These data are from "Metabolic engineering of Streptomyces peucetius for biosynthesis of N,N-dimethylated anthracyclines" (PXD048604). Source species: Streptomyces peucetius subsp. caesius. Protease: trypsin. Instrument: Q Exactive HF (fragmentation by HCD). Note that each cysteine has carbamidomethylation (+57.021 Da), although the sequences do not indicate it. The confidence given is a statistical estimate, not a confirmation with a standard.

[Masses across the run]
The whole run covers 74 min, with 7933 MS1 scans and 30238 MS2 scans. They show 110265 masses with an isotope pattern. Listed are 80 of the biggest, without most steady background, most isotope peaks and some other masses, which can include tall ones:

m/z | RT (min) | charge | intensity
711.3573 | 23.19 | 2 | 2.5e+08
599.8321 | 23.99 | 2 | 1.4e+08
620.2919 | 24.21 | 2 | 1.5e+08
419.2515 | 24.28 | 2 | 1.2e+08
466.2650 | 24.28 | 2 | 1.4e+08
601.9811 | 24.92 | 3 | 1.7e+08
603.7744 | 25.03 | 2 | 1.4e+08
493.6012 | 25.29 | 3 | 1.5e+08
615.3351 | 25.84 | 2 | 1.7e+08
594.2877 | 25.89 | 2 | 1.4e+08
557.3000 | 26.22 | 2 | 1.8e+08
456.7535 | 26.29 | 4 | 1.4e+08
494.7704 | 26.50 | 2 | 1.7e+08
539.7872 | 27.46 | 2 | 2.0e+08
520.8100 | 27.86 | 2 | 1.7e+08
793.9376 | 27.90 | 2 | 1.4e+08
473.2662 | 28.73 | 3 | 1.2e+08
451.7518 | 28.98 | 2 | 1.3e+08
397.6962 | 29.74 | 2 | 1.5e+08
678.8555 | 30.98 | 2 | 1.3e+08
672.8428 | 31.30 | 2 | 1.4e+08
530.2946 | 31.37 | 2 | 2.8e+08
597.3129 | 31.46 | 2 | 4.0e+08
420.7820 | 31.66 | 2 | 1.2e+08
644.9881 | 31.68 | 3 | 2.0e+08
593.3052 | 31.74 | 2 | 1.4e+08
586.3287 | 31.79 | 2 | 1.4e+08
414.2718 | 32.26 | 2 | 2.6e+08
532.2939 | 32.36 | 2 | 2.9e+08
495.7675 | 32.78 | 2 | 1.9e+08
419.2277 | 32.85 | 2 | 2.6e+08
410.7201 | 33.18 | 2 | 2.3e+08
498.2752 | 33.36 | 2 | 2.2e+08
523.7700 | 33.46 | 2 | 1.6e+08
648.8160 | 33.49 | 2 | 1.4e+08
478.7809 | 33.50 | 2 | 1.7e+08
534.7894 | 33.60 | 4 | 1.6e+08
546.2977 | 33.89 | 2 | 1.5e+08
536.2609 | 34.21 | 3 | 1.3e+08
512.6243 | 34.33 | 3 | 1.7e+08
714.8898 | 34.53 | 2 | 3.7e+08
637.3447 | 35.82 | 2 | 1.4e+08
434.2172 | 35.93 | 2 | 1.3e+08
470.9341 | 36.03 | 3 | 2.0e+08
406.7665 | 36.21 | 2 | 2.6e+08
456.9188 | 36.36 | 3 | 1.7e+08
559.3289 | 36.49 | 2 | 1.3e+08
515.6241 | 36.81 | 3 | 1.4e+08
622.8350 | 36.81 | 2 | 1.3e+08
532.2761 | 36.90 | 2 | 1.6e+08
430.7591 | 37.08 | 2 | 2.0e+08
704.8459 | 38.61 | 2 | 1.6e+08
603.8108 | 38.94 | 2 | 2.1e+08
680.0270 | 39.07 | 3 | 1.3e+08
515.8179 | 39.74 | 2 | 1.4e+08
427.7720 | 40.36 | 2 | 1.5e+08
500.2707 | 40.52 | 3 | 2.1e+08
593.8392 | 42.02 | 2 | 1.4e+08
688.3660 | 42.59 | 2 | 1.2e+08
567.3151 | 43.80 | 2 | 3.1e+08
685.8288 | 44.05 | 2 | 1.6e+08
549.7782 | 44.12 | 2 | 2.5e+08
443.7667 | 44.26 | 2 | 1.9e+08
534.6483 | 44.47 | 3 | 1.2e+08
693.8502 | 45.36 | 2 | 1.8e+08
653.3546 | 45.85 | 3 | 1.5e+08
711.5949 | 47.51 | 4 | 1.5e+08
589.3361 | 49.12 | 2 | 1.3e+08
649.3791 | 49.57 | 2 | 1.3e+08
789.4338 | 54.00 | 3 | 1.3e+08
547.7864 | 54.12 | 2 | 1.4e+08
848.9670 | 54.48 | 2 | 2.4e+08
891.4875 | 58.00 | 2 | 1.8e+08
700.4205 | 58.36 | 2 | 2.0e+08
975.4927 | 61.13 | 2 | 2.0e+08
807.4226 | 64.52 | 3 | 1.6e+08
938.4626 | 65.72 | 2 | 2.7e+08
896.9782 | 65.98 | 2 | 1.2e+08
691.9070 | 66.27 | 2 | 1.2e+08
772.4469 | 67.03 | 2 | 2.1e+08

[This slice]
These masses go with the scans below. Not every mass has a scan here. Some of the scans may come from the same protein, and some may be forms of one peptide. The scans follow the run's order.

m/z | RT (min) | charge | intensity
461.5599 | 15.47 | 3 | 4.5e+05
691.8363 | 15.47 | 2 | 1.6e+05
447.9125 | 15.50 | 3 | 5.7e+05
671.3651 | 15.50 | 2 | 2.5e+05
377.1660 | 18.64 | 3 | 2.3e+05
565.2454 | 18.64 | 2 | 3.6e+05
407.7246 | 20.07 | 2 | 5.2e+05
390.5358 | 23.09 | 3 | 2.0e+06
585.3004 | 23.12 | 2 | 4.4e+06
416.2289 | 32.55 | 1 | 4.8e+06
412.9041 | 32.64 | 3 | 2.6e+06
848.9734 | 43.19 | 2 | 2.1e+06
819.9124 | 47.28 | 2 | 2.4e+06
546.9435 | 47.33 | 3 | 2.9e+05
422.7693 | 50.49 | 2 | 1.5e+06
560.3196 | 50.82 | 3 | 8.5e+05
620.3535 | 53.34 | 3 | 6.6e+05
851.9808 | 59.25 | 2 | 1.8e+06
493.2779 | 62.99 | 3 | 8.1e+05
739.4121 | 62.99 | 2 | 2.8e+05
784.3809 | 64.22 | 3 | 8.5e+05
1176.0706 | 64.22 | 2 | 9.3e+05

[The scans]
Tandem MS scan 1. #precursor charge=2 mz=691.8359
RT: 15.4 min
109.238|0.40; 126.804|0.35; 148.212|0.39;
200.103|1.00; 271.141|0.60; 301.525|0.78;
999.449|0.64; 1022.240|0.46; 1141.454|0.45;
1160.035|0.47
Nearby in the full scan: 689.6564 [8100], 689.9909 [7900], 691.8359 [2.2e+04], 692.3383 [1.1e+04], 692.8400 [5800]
Leading candidate: AAGAIGEKDEHER
Confidence in the match: highly likely, 90%
Lower-ranked matches: none in contention
Peak assignments: 200.10 -> b3, 999.45 -> y8, 271.14 -> b4

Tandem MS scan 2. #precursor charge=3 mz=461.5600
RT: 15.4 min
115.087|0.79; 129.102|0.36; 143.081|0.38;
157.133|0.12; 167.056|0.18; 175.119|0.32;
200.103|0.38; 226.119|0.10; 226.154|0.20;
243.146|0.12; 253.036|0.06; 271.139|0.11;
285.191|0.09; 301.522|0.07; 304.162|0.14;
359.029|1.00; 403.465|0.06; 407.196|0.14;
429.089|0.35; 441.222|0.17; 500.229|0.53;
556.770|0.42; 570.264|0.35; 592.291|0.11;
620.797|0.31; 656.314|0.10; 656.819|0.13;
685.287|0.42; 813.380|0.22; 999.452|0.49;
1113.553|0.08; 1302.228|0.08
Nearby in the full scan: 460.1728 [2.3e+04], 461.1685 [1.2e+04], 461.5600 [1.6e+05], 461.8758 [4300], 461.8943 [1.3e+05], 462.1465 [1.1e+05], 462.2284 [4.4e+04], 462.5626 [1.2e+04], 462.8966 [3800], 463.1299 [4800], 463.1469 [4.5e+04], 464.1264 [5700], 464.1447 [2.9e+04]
Same neutral mass as scan 1, at another charge and at about the same time. Recurring here: scan 1's b3, b4 and y8.
Leading candidate: AAGAIGEKDEHER
Confidence in the match: almost certain, 99%
Lower-ranked matches: none in contention
Peak assignments: 115.09 -> a2, 500.23 -> y8++, 999.45 -> y8, 556.77 -> y9++, 685.29 -> y5, 200.10 -> b3, 143.08 -> b2, 570.26 -> y4, 175.12 -> y1, 620.80 -> y11++, 813.38 -> y6, 441.22 -> y3, 407.20 -> y6++, 304.16 -> y2, 656.82 -> y12++ 13C, 243.15 -> a4, 592.29 -> y10++, 271.14 -> b4, 656.31 -> y12++

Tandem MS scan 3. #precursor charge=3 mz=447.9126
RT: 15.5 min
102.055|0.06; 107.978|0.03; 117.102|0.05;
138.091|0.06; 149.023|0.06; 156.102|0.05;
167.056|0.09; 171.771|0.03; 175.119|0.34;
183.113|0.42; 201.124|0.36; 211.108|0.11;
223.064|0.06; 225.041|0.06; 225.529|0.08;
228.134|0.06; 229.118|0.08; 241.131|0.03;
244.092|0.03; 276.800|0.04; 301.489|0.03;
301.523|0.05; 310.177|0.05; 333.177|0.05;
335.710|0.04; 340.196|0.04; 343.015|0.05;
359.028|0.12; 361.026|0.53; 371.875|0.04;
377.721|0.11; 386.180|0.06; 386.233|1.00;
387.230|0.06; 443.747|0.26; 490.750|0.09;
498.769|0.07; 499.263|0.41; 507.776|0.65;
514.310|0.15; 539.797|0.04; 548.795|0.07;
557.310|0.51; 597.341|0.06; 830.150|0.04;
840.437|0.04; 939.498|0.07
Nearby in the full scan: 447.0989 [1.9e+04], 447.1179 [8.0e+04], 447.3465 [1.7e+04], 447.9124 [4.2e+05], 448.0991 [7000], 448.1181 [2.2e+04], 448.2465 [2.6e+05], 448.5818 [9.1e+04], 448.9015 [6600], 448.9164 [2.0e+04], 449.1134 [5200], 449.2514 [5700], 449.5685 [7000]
Leading candidate: EVVQDTRPNKR
Confidence in the match: almost certain, 99%
Lower-ranked matches: none in contention
Peak assignments: 386.23 -> y6++, 507.78 -> y8++, 557.31 -> y9++, 499.26 -> y8-NH3++, 201.12 -> a2, 175.12 -> y1, 443.75 -> y7++, 514.31 -> y4, 211.11 -> b2-H2O, 377.72 -> y6-NH3++, 229.12 -> b2, 548.80 -> y9-NH3++, 498.77 -> y8-H2O++, 228.13 -> VQ internal, 102.06 -> a1, 310.18 -> b3-H2O, 335.71 -> y5++, 340.20 -> PNK internal, 371.88 -> y9+++, 244.09 -> QD internal

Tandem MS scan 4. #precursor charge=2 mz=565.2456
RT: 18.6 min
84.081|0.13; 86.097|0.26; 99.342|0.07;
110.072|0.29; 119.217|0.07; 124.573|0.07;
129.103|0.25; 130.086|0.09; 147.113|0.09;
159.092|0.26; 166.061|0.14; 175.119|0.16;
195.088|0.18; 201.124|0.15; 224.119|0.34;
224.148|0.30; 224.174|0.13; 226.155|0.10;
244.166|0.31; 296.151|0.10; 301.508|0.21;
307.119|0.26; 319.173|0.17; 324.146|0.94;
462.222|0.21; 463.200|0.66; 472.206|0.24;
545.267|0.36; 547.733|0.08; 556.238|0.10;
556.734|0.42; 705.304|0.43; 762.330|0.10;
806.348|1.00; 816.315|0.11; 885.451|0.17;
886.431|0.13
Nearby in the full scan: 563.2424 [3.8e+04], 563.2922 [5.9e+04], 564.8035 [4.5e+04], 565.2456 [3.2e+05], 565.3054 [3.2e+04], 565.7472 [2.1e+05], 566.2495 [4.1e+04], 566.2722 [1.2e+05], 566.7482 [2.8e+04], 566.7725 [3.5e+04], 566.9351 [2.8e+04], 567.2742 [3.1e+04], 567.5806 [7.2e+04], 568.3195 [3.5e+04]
Leading candidate: WHTCPESGR
Confidence in the match: almost certain, 99%
Lower-ranked matches: none in contention
From: Vitamin B12-dependent ribonucleotide reductase (OGH68_27705, A0ABY6ICZ3)
Peak assignments: 806.35 -> y7, 324.15 -> b2, 463.20 -> y8-H2O++, 705.30 -> y6, 556.73 -> p-NH3++, 545.27 -> y5, 110.07 -> imm(H), 159.09 -> imm(W), 472.21 -> y8++, 319.17 -> y3, 175.12 -> y1, 556.24 -> p-H2O++, 296.15 -> a2

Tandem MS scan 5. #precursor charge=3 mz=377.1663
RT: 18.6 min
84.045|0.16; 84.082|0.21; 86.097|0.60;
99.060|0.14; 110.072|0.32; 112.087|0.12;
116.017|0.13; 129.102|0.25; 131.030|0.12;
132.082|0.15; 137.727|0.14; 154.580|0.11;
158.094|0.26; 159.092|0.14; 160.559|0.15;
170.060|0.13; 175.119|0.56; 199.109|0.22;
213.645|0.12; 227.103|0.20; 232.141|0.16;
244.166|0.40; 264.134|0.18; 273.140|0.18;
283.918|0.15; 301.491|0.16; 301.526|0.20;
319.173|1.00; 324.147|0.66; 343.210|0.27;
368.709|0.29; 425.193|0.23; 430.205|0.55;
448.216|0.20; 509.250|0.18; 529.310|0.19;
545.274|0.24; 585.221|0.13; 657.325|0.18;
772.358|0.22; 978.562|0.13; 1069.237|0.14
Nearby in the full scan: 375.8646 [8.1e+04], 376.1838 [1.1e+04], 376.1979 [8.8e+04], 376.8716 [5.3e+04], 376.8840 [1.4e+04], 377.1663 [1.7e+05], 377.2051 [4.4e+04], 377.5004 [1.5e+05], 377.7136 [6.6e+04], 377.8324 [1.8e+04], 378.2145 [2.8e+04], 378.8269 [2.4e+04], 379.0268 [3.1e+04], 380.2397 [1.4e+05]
The same neutral mass as scan 4, in a different charge state and at about the same time. The peaks in common include that scan's b2, y1, y3 and y5.
Leading candidate: WHTCPESGR
Confidence in the match: almost certain, 99%
Lower-ranked matches: none in contention
From: Vitamin B12-dependent ribonucleotide reductase (OGH68_27705, A0ABY6ICZ3)
Peak assignments: 319.17 -> y3, 324.15 -> b2, 175.12 -> y1, 430.21 -> y4-H2O, 110.07 -> imm(H), 158.09 -> y1-NH3, 545.27 -> y5, 425.19 -> b3, 199.11 -> PE-CO internal, 227.10 -> PE internal, 448.22 -> y4, 264.13 -> y5-H2O++, 273.14 -> y5++, 84.05 -> imm(E-H2O), 232.14 -> y2, 159.09 -> imm(W), 585.22 -> b4, 112.09 -> imm(R-NH3)

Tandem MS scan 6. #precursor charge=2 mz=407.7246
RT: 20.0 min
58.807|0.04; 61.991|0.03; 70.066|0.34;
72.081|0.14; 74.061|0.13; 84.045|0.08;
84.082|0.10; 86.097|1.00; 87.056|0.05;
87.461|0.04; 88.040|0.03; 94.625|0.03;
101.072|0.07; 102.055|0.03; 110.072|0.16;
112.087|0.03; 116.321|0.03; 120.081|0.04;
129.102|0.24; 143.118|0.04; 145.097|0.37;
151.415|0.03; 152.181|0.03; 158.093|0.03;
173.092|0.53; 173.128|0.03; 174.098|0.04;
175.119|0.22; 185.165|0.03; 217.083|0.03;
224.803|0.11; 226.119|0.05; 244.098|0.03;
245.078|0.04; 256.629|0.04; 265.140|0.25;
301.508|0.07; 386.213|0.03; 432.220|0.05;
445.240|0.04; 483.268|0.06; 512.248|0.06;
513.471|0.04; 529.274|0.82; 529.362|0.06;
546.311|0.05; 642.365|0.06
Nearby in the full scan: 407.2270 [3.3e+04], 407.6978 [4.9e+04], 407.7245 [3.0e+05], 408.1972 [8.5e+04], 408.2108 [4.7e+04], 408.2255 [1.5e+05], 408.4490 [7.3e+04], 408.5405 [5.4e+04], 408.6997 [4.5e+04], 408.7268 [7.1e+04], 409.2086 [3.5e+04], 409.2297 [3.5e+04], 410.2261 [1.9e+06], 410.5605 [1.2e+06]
Leading candidate: TAIPQER
Confidence in the match: highly likely, 95%
Lower-ranked matches: none in contention
From: (S)-3-amino-2-methylpropionate transaminase (gabT, A0ABY6ICI4)
Peak assignments: 86.10 -> imm(L/I), 529.27 -> y4, 173.09 -> b2, 145.10 -> a2, 70.07 -> imm(P), 265.14 -> y4++, 175.12 -> y1, 74.06 -> a1, 84.05 -> imm(E-H2O), 101.07 -> imm(Q), 512.25 -> y4-NH3, 226.12 -> PQ internal, 432.22 -> y3, 256.63 -> y4-NH3++, 174.10 -> b2 13C, 112.09 -> imm(R-NH3), 102.06 -> imm(E), 158.09 -> y1-NH3

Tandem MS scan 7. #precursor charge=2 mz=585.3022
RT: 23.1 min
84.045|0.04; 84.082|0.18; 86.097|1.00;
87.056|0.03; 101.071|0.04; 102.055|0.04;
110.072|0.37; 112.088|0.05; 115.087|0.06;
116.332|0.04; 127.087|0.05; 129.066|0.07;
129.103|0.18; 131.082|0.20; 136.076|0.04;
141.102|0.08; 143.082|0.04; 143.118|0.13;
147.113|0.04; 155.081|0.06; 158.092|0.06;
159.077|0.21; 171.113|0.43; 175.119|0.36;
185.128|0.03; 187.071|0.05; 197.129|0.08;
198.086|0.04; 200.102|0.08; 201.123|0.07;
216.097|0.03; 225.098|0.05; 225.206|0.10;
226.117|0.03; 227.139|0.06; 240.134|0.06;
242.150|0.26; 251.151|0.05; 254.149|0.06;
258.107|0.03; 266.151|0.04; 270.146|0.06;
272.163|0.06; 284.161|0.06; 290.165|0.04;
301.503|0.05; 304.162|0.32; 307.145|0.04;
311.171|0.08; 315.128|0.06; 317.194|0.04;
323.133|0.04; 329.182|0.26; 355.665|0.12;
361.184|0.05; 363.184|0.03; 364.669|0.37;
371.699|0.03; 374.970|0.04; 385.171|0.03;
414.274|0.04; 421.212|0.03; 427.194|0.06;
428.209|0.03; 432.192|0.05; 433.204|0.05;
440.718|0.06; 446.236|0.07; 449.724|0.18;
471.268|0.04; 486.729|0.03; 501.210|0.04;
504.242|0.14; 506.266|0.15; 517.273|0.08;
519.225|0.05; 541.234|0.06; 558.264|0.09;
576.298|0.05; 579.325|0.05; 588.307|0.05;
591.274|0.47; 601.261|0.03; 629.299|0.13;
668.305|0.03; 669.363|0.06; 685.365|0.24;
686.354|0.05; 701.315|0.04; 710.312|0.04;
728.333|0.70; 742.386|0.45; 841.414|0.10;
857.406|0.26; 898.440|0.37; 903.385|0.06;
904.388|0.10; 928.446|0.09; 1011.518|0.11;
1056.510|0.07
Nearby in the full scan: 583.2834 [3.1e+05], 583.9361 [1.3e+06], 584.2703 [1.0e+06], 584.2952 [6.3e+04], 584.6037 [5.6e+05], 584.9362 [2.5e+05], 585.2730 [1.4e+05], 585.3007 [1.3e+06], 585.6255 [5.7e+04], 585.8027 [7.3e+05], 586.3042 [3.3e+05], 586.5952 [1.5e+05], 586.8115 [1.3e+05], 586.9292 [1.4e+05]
Leading candidate: SALGIHSAEER
Confidence in the match: almost certain, 99%
Lower-ranked matches: none in contention
From: Vitamin B12-dependent ribonucleotide reductase (OGH68_27705, A0ABY6ICZ3)
Peak assignments: 86.10 -> imm(L/I), 728.33 -> y6, 591.27 -> y5, 171.11 -> LG internal, 898.44 -> y8, 110.07 -> imm(H), 364.67 -> y6++, 175.12 -> y1, 304.16 -> y2, 242.15 -> ALG internal, 329.18 -> b4, 159.08 -> b2, 131.08 -> a2, 449.72 -> y8++, 506.27 -> y9++, 504.24 -> y4, 143.12 -> LG-CO internal, 355.67 -> y6-H2O++, 1011.52 -> y9, 841.41 -> y7, 311.17 -> b4-H2O, 158.09 -> y1-NH3, 254.15 -> b3-H2O, 440.72 -> y8-H2O++, 272.16 -> b3, 579.33 -> b6, 112.09 -> imm(R-NH3), 576.30 -> p-H2O++, 251.15 -> IH internal, 433.20 -> y3, 225.10 -> HS internal, 290.17 -> b6++, 84.05 -> imm(E-H2O), 102.06 -> imm(E), 185.13 -> AL internal, 421.21 -> y7++

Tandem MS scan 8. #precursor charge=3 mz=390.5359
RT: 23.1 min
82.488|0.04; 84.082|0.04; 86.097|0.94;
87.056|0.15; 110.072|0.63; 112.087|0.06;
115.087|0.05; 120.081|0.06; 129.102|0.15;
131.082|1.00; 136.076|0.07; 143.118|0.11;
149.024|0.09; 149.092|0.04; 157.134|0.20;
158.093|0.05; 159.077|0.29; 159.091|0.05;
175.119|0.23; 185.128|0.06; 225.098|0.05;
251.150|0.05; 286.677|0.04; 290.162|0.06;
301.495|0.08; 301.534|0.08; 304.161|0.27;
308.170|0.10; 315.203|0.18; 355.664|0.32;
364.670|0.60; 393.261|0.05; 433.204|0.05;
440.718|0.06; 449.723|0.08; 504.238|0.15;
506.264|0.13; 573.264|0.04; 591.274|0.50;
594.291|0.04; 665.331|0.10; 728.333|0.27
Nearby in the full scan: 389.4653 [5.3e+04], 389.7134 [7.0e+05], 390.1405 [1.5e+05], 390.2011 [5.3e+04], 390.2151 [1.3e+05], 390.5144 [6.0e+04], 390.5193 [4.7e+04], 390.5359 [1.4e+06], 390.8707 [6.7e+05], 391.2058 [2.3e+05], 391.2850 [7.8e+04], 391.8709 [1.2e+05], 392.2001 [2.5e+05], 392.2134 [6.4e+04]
The same neutral mass as scan 7, in a different charge state and at about the same time. Shared peaks include that scan's y2, y3, y4, y5, y6, y6++, y8++ and y9++.
Leading candidate: SALGIHSAEER
Confidence in the match: almost certain, 99%
Lower-ranked matches: none in contention
From: Vitamin B12-dependent ribonucleotide reductase (OGH68_27705, A0ABY6ICZ3)
Peak assignments: 131.08 -> a2, 86.10 -> imm(L/I), 110.07 -> imm(H), 364.67 -> y6++, 591.27 -> y5, 355.66 -> y6-H2O++, 159.08 -> b2, 728.33 -> y6, 304.16 -> y2, 175.12 -> y1, 157.13 -> AL-CO internal, 504.24 -> y4, 506.26 -> y9++, 308.17 -> GIH internal, 449.72 -> y8++, 440.72 -> y8-H2O++, 185.13 -> AL internal, 112.09 -> imm(R-NH3), 433.20 -> y3, 251.15 -> IH internal, 158.09 -> y1-NH3, 225.10 -> HS internal, 573.26 -> y5-H2O

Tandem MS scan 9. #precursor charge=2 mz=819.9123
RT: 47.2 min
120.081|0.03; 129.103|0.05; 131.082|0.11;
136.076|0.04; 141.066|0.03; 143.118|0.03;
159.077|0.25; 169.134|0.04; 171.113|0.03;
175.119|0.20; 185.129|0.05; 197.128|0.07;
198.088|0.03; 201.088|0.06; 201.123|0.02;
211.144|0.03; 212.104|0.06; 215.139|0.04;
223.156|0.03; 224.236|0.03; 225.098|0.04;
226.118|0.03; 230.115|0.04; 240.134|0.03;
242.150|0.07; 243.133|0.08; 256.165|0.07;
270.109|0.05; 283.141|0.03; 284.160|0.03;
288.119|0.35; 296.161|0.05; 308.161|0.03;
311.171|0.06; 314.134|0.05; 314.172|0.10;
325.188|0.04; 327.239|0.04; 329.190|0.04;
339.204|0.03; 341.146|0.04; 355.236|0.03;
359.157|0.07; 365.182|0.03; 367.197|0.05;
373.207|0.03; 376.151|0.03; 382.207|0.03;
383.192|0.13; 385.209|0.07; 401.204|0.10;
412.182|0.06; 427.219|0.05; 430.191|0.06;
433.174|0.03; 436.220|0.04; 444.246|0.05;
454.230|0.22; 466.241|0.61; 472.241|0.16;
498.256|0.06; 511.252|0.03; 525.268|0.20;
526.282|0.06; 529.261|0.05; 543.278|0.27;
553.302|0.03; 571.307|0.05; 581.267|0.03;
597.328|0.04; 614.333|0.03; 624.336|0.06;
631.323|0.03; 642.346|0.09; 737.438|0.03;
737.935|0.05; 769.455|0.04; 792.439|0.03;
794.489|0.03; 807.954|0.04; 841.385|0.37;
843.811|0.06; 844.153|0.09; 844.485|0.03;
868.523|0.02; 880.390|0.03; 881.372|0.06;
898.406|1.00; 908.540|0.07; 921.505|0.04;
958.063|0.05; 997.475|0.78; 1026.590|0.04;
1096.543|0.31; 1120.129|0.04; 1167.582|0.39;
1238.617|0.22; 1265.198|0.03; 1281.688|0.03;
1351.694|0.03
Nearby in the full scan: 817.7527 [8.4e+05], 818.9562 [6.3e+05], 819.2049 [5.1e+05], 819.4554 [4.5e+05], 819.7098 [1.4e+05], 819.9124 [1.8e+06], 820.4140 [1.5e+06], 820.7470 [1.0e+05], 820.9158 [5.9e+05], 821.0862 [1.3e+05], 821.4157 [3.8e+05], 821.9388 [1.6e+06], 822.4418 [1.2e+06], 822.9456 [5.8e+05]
Leading candidate: SAELAAVVGPYDGYAR
Confidence in the match: almost certain, 99%
Lower-ranked matches: none in contention
From: Vitamin B12-dependent ribonucleotide reductase (OGH68_27705, A0ABY6ICZ3)
Peak assignments: 898.41 -> y8, 997.48 -> y9, 466.24 -> y4, 1167.58 -> y11, 841.39 -> y7, 288.12 -> b3, 1096.54 -> y10, 543.28 -> b6, 159.08 -> b2, 1238.62 -> y12, 454.23 -> b5-H2O, 175.12 -> y1, 525.27 -> b6-H2O, 472.24 -> b5, 383.19 -> b4-H2O, 131.08 -> a2, 314.17 -> AEL internal, 401.20 -> b4, 642.35 -> b7, 243.13 -> EL internal, 256.17 -> LAA internal, 385.21 -> AELA internal, 242.15 -> AAV internal, 201.09 -> AE internal, 624.34 -> b7-H2O, 881.37 -> y8-NH3, 270.11 -> b3-H2O, 444.25 -> a5, 185.13 -> LA internal, 296.16 -> AEL-H2O internal, 136.08 -> imm(Y), 215.14 -> EL-CO internal, 171.11 -> AV internal, 141.07 -> b2-H2O, 581.27 -> y5, 1351.69 -> y13, 355.24 -> LAAV internal, 143.12 -> AV-CO internal, 376.15 -> PYD internal, 433.17 -> GPYD internal, 880.39 -> y8-H2O, 373.21 -> a4

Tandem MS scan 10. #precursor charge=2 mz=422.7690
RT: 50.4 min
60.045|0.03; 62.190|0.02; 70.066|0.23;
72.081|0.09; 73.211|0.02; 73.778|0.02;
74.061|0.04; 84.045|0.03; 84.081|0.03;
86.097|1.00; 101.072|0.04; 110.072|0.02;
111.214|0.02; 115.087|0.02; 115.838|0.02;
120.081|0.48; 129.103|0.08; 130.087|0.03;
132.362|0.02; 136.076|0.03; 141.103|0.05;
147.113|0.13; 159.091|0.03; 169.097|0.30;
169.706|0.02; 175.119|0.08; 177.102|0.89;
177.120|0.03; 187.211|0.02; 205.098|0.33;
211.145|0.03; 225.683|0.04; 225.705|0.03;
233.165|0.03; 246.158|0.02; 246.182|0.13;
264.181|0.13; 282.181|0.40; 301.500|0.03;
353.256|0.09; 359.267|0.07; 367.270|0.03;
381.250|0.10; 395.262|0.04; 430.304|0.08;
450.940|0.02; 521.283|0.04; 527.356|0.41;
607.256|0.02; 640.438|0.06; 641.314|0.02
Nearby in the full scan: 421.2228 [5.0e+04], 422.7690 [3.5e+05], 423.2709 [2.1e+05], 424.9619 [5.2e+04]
Leading candidate: GFLPAIVK
Confidence in the match: almost certain, 99%
Lower-ranked matches: none in contention
From: (S)-3-amino-2-methylpropionate transaminase (gabT, A0ABY6ICI4)
Peak assignments: 86.10 -> imm(L/I), 177.10 -> a2, 120.08 -> imm(F), 527.36 -> y5, 282.18 -> LPA internal, 205.10 -> b2, 169.10 -> PA internal, 70.07 -> imm(P), 246.18 -> y2, 264.18 -> y5++, 147.11 -> y1, 381.25 -> PAIV internal, 72.08 -> imm(V), 430.30 -> y4, 129.10 -> y1-H2O, 359.27 -> y3, 640.44 -> y6, 141.10 -> PA-CO internal, 84.08 -> imm(K-NH3), 130.09 -> y1-NH3, 211.15 -> LP internal

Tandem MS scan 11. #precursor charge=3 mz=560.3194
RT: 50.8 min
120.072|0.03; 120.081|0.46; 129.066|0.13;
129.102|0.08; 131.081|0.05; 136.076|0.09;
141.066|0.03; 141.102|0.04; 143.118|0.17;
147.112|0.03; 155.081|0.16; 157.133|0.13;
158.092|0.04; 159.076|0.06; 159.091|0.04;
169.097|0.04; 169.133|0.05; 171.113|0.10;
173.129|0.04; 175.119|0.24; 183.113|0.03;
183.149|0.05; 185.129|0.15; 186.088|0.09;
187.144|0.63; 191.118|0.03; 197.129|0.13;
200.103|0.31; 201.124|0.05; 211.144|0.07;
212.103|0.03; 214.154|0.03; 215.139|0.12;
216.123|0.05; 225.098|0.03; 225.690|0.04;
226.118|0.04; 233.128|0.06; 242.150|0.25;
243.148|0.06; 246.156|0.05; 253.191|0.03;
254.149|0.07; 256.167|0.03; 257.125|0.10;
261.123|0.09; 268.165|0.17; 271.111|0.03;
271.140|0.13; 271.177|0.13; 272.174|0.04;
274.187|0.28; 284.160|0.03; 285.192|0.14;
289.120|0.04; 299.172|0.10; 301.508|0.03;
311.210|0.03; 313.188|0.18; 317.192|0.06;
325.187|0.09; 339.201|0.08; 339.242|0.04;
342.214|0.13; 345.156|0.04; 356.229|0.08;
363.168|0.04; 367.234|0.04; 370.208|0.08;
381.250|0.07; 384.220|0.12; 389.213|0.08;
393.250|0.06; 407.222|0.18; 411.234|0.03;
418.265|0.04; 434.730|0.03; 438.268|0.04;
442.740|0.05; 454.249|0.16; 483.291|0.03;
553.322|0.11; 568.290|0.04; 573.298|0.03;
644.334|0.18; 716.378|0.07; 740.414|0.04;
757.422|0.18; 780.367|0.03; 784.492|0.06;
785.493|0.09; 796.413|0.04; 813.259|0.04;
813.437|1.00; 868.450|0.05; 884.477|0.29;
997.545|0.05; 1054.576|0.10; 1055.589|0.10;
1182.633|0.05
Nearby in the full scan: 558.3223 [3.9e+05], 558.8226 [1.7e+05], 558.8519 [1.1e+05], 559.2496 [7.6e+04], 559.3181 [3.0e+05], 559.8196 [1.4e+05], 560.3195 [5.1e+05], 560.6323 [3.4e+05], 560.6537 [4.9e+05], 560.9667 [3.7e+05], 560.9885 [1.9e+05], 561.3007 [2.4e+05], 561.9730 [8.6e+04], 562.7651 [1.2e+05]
Leading candidate: AGALALGAGLAPYVHAAR
Confidence in the match: almost certain, 99%
Lower-ranked matches: none in contention
Peak assignments: 813.44 -> y7, 200.10 -> b3, 884.48 -> y8, 242.15 -> GAL internal, 175.12 -> y1, 407.22 -> y7++, 313.19 -> b4, 454.25 -> y4, 285.19 -> a4, 129.07 -> b2, 384.22 -> b5, 553.32 -> y5, 299.17 -> LGAG internal, 1054.58 -> y10, 136.08 -> imm(Y), 186.09 -> GAG internal, 356.23 -> a5, 339.20 -> GLAP internal, 716.38 -> y6, 317.19 -> y3, 997.55 -> y9, 442.74 -> y8++, 1182.63 -> y12, 246.16 -> y2, 158.09 -> y1-NH3, 568.29 -> PYVHA internal, 796.41 -> y7-NH3, 740.41 -> y15++, 256.17 -> ALA internal

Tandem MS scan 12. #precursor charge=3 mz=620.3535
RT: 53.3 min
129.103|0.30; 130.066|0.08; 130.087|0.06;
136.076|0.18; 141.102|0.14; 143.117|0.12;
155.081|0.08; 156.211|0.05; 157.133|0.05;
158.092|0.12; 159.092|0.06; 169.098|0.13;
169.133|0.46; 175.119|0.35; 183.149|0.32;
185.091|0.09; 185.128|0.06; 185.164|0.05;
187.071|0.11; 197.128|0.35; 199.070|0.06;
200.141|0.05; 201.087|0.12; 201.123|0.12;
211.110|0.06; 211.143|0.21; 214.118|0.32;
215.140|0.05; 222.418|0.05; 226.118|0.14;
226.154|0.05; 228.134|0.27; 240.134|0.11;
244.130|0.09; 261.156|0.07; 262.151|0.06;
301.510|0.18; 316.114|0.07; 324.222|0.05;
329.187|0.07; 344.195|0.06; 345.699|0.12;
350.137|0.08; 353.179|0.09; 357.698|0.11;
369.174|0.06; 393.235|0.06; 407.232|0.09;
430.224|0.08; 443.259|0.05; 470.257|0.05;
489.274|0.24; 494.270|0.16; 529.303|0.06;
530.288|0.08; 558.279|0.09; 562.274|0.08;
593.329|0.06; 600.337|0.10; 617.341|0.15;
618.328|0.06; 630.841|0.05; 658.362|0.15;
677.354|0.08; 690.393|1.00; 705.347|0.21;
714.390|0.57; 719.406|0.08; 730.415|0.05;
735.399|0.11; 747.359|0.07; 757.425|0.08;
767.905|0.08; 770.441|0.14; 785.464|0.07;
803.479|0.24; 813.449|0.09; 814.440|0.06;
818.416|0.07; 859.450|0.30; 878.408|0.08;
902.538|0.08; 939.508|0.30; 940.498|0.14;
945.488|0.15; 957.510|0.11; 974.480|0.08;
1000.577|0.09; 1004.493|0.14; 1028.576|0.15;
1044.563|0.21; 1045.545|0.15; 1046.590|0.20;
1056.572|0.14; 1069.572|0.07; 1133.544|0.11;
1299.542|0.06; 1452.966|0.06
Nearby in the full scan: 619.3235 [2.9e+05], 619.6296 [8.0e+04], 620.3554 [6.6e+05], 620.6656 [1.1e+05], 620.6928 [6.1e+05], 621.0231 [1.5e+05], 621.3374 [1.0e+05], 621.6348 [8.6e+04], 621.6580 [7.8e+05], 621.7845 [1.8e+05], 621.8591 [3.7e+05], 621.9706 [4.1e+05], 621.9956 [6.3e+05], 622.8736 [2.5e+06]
Leading candidate: RTATVAGGVGSVLPVFTAR
Confidence in the match: almost certain, 99%
Lower-ranked matches: none in contention
From: (S)-3-amino-2-methylpropionate transaminase (gabT, A0ABY6ICI4)
Peak assignments: 690.39 -> y6, 714.39 -> b8, 175.12 -> y1, 214.12 -> GGV internal, 939.51 -> b11-H2O, 228.13 -> VAG internal, 803.48 -> y7, 1046.59 -> y10, 494.27 -> y4, 1028.58 -> y10-H2O, 226.12 -> VGS-H2O internal, 940.50 -> b11-NH3, 1056.57 -> b12, 158.09 -> y1-NH3, 345.70 -> y6++, 957.51 -> b11, 357.70 -> b8++, 600.34 -> b6, 244.13 -> VGS internal, 813.45 -> b9, 407.23 -> b9++, 757.43 -> y16-NH3++, 902.54 -> y8, 785.46 -> y7-H2O, 329.19 -> b3, 593.33 -> y5, 529.30 -> b5, 344.20 -> PVF internal, 393.24 -> y7-H2O++, 443.26 -> y8-NH3++, 470.26 -> b11-H2O++

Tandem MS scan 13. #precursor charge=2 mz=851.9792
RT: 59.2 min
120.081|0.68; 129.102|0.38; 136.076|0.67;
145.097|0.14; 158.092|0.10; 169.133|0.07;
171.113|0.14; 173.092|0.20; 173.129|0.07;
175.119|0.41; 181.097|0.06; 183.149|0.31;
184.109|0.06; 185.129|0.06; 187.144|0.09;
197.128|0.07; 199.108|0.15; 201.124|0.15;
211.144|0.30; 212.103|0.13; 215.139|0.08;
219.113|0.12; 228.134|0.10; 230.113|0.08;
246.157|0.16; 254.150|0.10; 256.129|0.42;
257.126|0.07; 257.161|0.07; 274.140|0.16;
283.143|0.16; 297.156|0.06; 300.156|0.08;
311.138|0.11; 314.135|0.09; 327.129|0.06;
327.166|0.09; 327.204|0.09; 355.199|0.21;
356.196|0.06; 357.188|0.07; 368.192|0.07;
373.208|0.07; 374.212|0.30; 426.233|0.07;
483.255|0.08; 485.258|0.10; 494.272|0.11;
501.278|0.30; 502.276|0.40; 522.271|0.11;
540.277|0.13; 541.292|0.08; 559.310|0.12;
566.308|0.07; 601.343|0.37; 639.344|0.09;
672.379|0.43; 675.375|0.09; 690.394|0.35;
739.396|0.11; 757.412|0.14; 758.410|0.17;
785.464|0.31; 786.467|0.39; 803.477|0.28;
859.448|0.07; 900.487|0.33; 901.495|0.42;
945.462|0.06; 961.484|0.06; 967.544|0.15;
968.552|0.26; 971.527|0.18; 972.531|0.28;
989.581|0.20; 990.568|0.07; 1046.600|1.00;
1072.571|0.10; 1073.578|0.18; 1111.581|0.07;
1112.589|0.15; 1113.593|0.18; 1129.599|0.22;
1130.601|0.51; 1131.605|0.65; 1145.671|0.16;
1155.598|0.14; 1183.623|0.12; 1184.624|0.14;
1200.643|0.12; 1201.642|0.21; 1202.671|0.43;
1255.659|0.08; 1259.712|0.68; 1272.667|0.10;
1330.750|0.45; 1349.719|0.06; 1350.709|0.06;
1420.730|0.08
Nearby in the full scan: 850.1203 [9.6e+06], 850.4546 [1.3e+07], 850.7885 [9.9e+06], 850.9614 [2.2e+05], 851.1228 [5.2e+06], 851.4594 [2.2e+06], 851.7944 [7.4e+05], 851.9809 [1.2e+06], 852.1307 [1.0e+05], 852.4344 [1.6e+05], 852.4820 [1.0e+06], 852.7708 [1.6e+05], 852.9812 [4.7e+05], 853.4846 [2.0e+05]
Against scan 12, the neutral mass is about 156.09 Da lighter. The peaks in common include scan 12's y1, y4, y6, y7 and y10. Shifted by that mass: scan 12's b3 to 173.09 (b2 here), b5 to 373.21 (b4 here), b12 to 900.49 (b11 here).
Leading candidate: TATVAGGVGSVLPVFTAR
Confidence in the match: almost certain, 99%
Lower-ranked matches: none in contention
From: (S)-3-amino-2-methylpropionate transaminase (gabT, A0ABY6ICI4)
Peak assignments: 1046.60 -> y10, 120.08 -> imm(F), 1259.71 -> y13, 1330.75 -> y14, 672.38 -> y6-H2O, 256.13 -> b3-H2O, 175.12 -> y1, 690.39 -> y6, 900.49 -> b11, 183.15 -> LP-CO internal, 785.46 -> y7-H2O, 211.14 -> LP internal, 803.48 -> y7, 355.20 -> b4-H2O, 989.58 -> y9, 173.09 -> b2, 246.16 -> y2, 1145.67 -> y11, 274.14 -> b3, 201.12 -> TV internal, 145.10 -> a2, 171.11 -> VA internal, 540.28 -> b7-H2O, 494.27 -> y4, 228.13 -> VAG internal, 158.09 -> y1-NH3, 639.34 -> b8-H2O, 483.26 -> b6-H2O, 426.23 -> b5-H2O, 197.13 -> PV internal, 173.13 -> TV-CO internal, 373.21 -> b4, 169.13 -> PV-CO internal

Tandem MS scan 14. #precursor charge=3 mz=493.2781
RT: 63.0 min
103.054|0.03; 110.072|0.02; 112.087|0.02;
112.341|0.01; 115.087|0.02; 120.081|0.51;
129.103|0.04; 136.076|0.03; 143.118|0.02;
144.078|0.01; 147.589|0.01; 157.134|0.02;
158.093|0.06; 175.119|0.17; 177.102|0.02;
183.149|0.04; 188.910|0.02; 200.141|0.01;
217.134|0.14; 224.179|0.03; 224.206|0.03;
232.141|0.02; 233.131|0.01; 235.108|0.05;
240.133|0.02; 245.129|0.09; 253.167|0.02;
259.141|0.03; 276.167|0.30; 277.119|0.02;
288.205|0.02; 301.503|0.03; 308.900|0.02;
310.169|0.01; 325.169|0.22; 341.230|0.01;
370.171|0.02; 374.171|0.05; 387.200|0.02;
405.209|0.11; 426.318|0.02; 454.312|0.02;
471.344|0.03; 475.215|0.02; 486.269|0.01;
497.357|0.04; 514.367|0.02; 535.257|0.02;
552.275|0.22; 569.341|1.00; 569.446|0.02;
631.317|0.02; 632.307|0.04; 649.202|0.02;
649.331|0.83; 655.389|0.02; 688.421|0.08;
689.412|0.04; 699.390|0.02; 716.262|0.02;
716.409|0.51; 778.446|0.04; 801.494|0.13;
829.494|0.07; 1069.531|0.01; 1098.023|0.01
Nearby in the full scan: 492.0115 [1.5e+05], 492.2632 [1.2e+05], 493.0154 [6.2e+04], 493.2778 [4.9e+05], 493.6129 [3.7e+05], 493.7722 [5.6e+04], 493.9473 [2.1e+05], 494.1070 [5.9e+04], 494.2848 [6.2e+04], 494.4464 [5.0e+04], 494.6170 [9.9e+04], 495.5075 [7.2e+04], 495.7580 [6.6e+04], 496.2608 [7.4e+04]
Leading candidate: RLALDFLPFETR
Confidence in the match: almost certain, 99%
Lower-ranked matches: none in contention
From: Vitamin B12-dependent ribonucleotide reductase (OGH68_27705, A0ABY6ICZ3)
Peak assignments: 569.34 -> b5, 649.33 -> y5, 716.41 -> b6, 120.08 -> imm(F), 276.17 -> y2, 552.28 -> y4, 325.17 -> y5++, 175.12 -> y1, 217.13 -> PF-CO internal, 801.49 -> a7, 405.21 -> y3, 245.13 -> PF internal, 829.49 -> b7, 158.09 -> y1-NH3, 374.17 -> PFE internal, 632.31 -> y5-NH3, 259.14 -> y2-NH3, 387.20 -> y3-H2O, 535.26 -> y4-NH3, 454.31 -> b4, 112.09 -> imm(R-NH3), 277.12 -> FE internal, 631.32 -> y5-H2O, 426.32 -> a4, 699.39 -> b6-NH3, 253.17 -> b2-NH3, 341.23 -> b3

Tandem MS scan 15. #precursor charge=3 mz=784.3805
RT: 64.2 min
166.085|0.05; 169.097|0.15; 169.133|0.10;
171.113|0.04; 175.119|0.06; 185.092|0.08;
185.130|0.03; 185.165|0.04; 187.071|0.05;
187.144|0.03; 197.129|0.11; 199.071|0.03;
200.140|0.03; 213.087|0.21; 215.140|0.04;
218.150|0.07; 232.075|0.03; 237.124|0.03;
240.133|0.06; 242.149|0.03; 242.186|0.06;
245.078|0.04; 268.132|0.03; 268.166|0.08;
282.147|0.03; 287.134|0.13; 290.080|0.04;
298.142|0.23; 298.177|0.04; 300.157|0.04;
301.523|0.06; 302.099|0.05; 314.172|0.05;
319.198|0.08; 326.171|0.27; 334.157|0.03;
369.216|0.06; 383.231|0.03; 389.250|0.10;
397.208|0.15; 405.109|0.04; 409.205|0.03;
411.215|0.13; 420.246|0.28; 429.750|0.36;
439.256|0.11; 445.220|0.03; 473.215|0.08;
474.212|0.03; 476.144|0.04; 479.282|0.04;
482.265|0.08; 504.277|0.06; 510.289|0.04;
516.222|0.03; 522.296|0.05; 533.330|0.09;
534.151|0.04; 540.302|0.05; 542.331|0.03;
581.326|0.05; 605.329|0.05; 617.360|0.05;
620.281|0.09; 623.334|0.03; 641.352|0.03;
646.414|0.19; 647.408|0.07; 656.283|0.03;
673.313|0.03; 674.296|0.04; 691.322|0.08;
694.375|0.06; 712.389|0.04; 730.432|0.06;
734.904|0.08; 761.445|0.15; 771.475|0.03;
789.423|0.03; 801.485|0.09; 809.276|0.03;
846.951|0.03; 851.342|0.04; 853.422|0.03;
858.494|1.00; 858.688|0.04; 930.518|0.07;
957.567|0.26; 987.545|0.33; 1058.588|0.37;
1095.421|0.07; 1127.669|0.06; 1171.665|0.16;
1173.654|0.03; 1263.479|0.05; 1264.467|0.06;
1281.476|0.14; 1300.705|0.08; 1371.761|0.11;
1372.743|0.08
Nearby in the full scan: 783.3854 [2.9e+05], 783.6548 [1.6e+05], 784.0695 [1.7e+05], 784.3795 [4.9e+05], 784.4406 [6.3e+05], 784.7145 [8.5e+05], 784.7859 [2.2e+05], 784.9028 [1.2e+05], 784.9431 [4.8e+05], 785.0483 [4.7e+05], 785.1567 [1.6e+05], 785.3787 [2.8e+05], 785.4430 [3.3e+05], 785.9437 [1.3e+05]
Leading candidate: TGQWFACEDEGIVPDLITTAK
Confidence in the match: almost certain, 99%
Lower-ranked matches: none in contention
From: (S)-3-amino-2-methylpropionate transaminase (gabT, A0ABY6ICI4)
Peak assignments: 858.49 -> y8, 429.75 -> y8++, 420.25 -> y4, 326.17 -> PDL internal, 957.57 -> y9, 646.41 -> y6, 761.45 -> y7, 1281.48 -> b11, 287.13 -> b3, 439.26 -> PDLI internal, 620.28 -> b5, 533.33 -> y5, 691.32 -> b6, 473.22 -> b4, 319.20 -> y3, 218.15 -> y2, 1095.42 -> b9, 1127.67 -> y11, 1264.47 -> b11-NH3, 1263.48 -> b11-H2O, 302.10 -> DEG internal, 540.30 -> PDLIT internal, 300.16 -> EGI internal, 405.11 -> CED internal, 674.30 -> b6-NH3, 476.14 -> ACED internal, 479.28 -> y9++, 534.15 -> CEDE internal, 641.35 -> PDLITT internal, 673.31 -> b6-H2O, 282.15 -> EGI-H2O internal, 200.14 -> y2-H2O, 445.22 -> a4
Likely co-fragmented peptide: VPAELAGEALLDTLR/2 at m/z 784.44, with 175.12 -> y1, 197.13 -> b2, 268.17 -> b3, 389.25 -> y3, 397.21 -> b4, 504.28 -> y4, 510.29 -> b5, 581.33 -> b6, 617.36 -> y5, 801.49 -> y7, 987.55 -> y9, 1058.59 -> y10, 1171.67 -> y11, 1300.71 -> y12

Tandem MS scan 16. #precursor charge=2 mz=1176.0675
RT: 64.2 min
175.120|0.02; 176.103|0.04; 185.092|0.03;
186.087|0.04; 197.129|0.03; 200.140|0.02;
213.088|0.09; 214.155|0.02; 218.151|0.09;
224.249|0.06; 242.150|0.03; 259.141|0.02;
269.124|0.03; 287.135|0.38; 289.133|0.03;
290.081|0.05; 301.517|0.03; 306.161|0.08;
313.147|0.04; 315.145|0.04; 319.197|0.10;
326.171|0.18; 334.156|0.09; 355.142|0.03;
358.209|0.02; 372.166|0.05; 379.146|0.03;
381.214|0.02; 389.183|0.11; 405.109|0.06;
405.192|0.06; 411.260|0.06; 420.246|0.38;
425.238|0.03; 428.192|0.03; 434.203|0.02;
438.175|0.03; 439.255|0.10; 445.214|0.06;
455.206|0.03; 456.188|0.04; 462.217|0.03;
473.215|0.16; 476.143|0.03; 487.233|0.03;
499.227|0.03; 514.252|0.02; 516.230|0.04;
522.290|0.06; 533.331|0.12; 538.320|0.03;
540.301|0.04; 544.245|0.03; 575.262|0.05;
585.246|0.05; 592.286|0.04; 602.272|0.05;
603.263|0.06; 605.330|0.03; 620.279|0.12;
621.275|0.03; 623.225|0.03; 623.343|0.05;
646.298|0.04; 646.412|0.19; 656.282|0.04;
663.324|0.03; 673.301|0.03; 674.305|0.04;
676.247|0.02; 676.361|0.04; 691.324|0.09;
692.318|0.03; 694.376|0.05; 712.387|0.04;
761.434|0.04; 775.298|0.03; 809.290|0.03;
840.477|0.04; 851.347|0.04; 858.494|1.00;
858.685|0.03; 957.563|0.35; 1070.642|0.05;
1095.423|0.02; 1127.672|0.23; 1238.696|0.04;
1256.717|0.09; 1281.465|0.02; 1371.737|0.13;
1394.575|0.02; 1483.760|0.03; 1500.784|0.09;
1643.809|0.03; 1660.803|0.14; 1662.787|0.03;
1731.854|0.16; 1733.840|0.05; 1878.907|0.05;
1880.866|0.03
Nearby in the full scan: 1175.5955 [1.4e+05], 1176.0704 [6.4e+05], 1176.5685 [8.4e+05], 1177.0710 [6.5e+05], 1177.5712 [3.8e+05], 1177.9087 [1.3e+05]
The same neutral mass as scan 15, in a different charge state and at about the same time. Recurring here: that scan's y3, y4, y5, y6, y7, y8, y9 and y11.
Leading candidate: TGQWFACEDEGIVPDLITTAK
Confidence in the match: almost certain, 99%
Lower-ranked matches: none in contention
From: (S)-3-amino-2-methylpropionate transaminase (gabT, A0ABY6ICI4)
Peak assignments: 858.49 -> y8, 287.14 -> b3, 420.25 -> y4, 957.56 -> y9, 1127.67 -> y11, 646.41 -> y6, 326.17 -> PDL internal, 473.22 -> b4, 1731.85 -> y16, 1660.80 -> y15, 1371.74 -> y13, 533.33 -> y5, 620.28 -> b5, 439.26 -> PDLI internal, 319.20 -> y3, 1500.78 -> y14, 1256.72 -> y12, 691.32 -> b6, 334.16 -> WF internal, 218.15 -> y2, 213.09 -> PD internal, 306.16 -> WF-CO internal, 405.11 -> CED internal, 405.19 -> WFA internal, 603.26 -> b5-NH3, 1070.64 -> y10, 1878.91 -> y17, 602.27 -> b5-H2O, 290.08 -> CE internal, 372.17 -> GQW internal, 1238.70 -> y12-H2O, 592.29 -> a5, 851.35 -> b7, 674.31 -> b6-NH3, 186.09 -> GQ internal, 761.43 -> y7, 540.30 -> PDLIT internal, 456.19 -> b4-NH3, 315.15 -> QW internal, 840.48 -> y8-H2O, 185.09 -> PD-CO internal, 269.12 -> b3-H2O, 673.30 -> b6-H2O, 197.13 -> VP internal, 462.22 -> QWF internal, 1643.81 -> y15-NH3, 379.15 -> FAC internal, 476.14 -> ACED internal, 663.32 -> a6, 455.21 -> b4-H2O, 1483.76 -> y14-NH3, 425.24 -> IVPD internal, 1095.42 -> b9, 259.14 -> a3, 1394.58 -> b12, 1281.47 -> b11, 200.14 -> y2-H2O

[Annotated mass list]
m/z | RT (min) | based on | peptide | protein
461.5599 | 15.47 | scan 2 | AAGAIGEKDEHER | -
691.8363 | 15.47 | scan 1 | AAGAIGEKDEHER | -
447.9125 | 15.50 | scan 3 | EVVQDTRPNKR | -
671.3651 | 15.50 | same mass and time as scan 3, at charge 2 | EVVQDTRPNKR | -
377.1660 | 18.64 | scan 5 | WHTCPESGR | Vitamin B12-dependent ribonucleotide reductase (A0ABY6ICZ3)
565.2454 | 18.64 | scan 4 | WHTCPESGR | Vitamin B12-dependent ribonucleotide reductase (A0ABY6ICZ3)
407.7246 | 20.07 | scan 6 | TAIPQER | gabT
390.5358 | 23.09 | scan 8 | SALGIHSAEER | Vitamin B12-dependent ribonucleotide reductase (A0ABY6ICZ3)
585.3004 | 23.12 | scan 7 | SALGIHSAEER | Vitamin B12-dependent ribonucleotide reductase (A0ABY6ICZ3)
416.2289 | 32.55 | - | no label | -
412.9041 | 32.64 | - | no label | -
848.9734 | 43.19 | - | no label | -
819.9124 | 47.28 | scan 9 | SAELAAVVGPYDGYAR | Vitamin B12-dependent ribonucleotide reductase (A0ABY6ICZ3)
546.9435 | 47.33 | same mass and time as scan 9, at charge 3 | SAELAAVVGPYDGYAR | Vitamin B12-dependent ribonucleotide reductase (A0ABY6ICZ3)
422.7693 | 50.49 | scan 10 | GFLPAIVK | gabT
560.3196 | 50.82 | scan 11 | AGALALGAGLAPYVHAAR | -
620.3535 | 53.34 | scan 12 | RTATVAGGVGSVLPVFTAR | gabT
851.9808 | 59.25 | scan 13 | TATVAGGVGSVLPVFTAR | gabT
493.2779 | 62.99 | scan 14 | RLALDFLPFETR | Vitamin B12-dependent ribonucleotide reductase (A0ABY6ICZ3)
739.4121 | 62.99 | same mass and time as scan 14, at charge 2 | RLALDFLPFETR | Vitamin B12-dependent ribonucleotide reductase (A0ABY6ICZ3)
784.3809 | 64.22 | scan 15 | TGQWFACEDEGIVPDLITTAK | gabT
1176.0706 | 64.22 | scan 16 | TGQWFACEDEGIVPDLITTAK | gabT

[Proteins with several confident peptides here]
- Scans 4, 5, 7, 8, 9 and 14: 4 peptides of Vitamin B12-dependent ribonucleotide reductase (OGH68_27705, A0ABY6ICZ3). These scans cover residues 351-359, 480-495 and 845-867 of its 960 residues.
- Scans 6, 10, 12, 13, 15 and 16: 5 peptides of (S)-3-amino-2-methylpropionate transaminase (gabT, A0ABY6ICI4). These scans cover residues 2-8, 26-44, 240-247 and 268-288 of its 444 residues.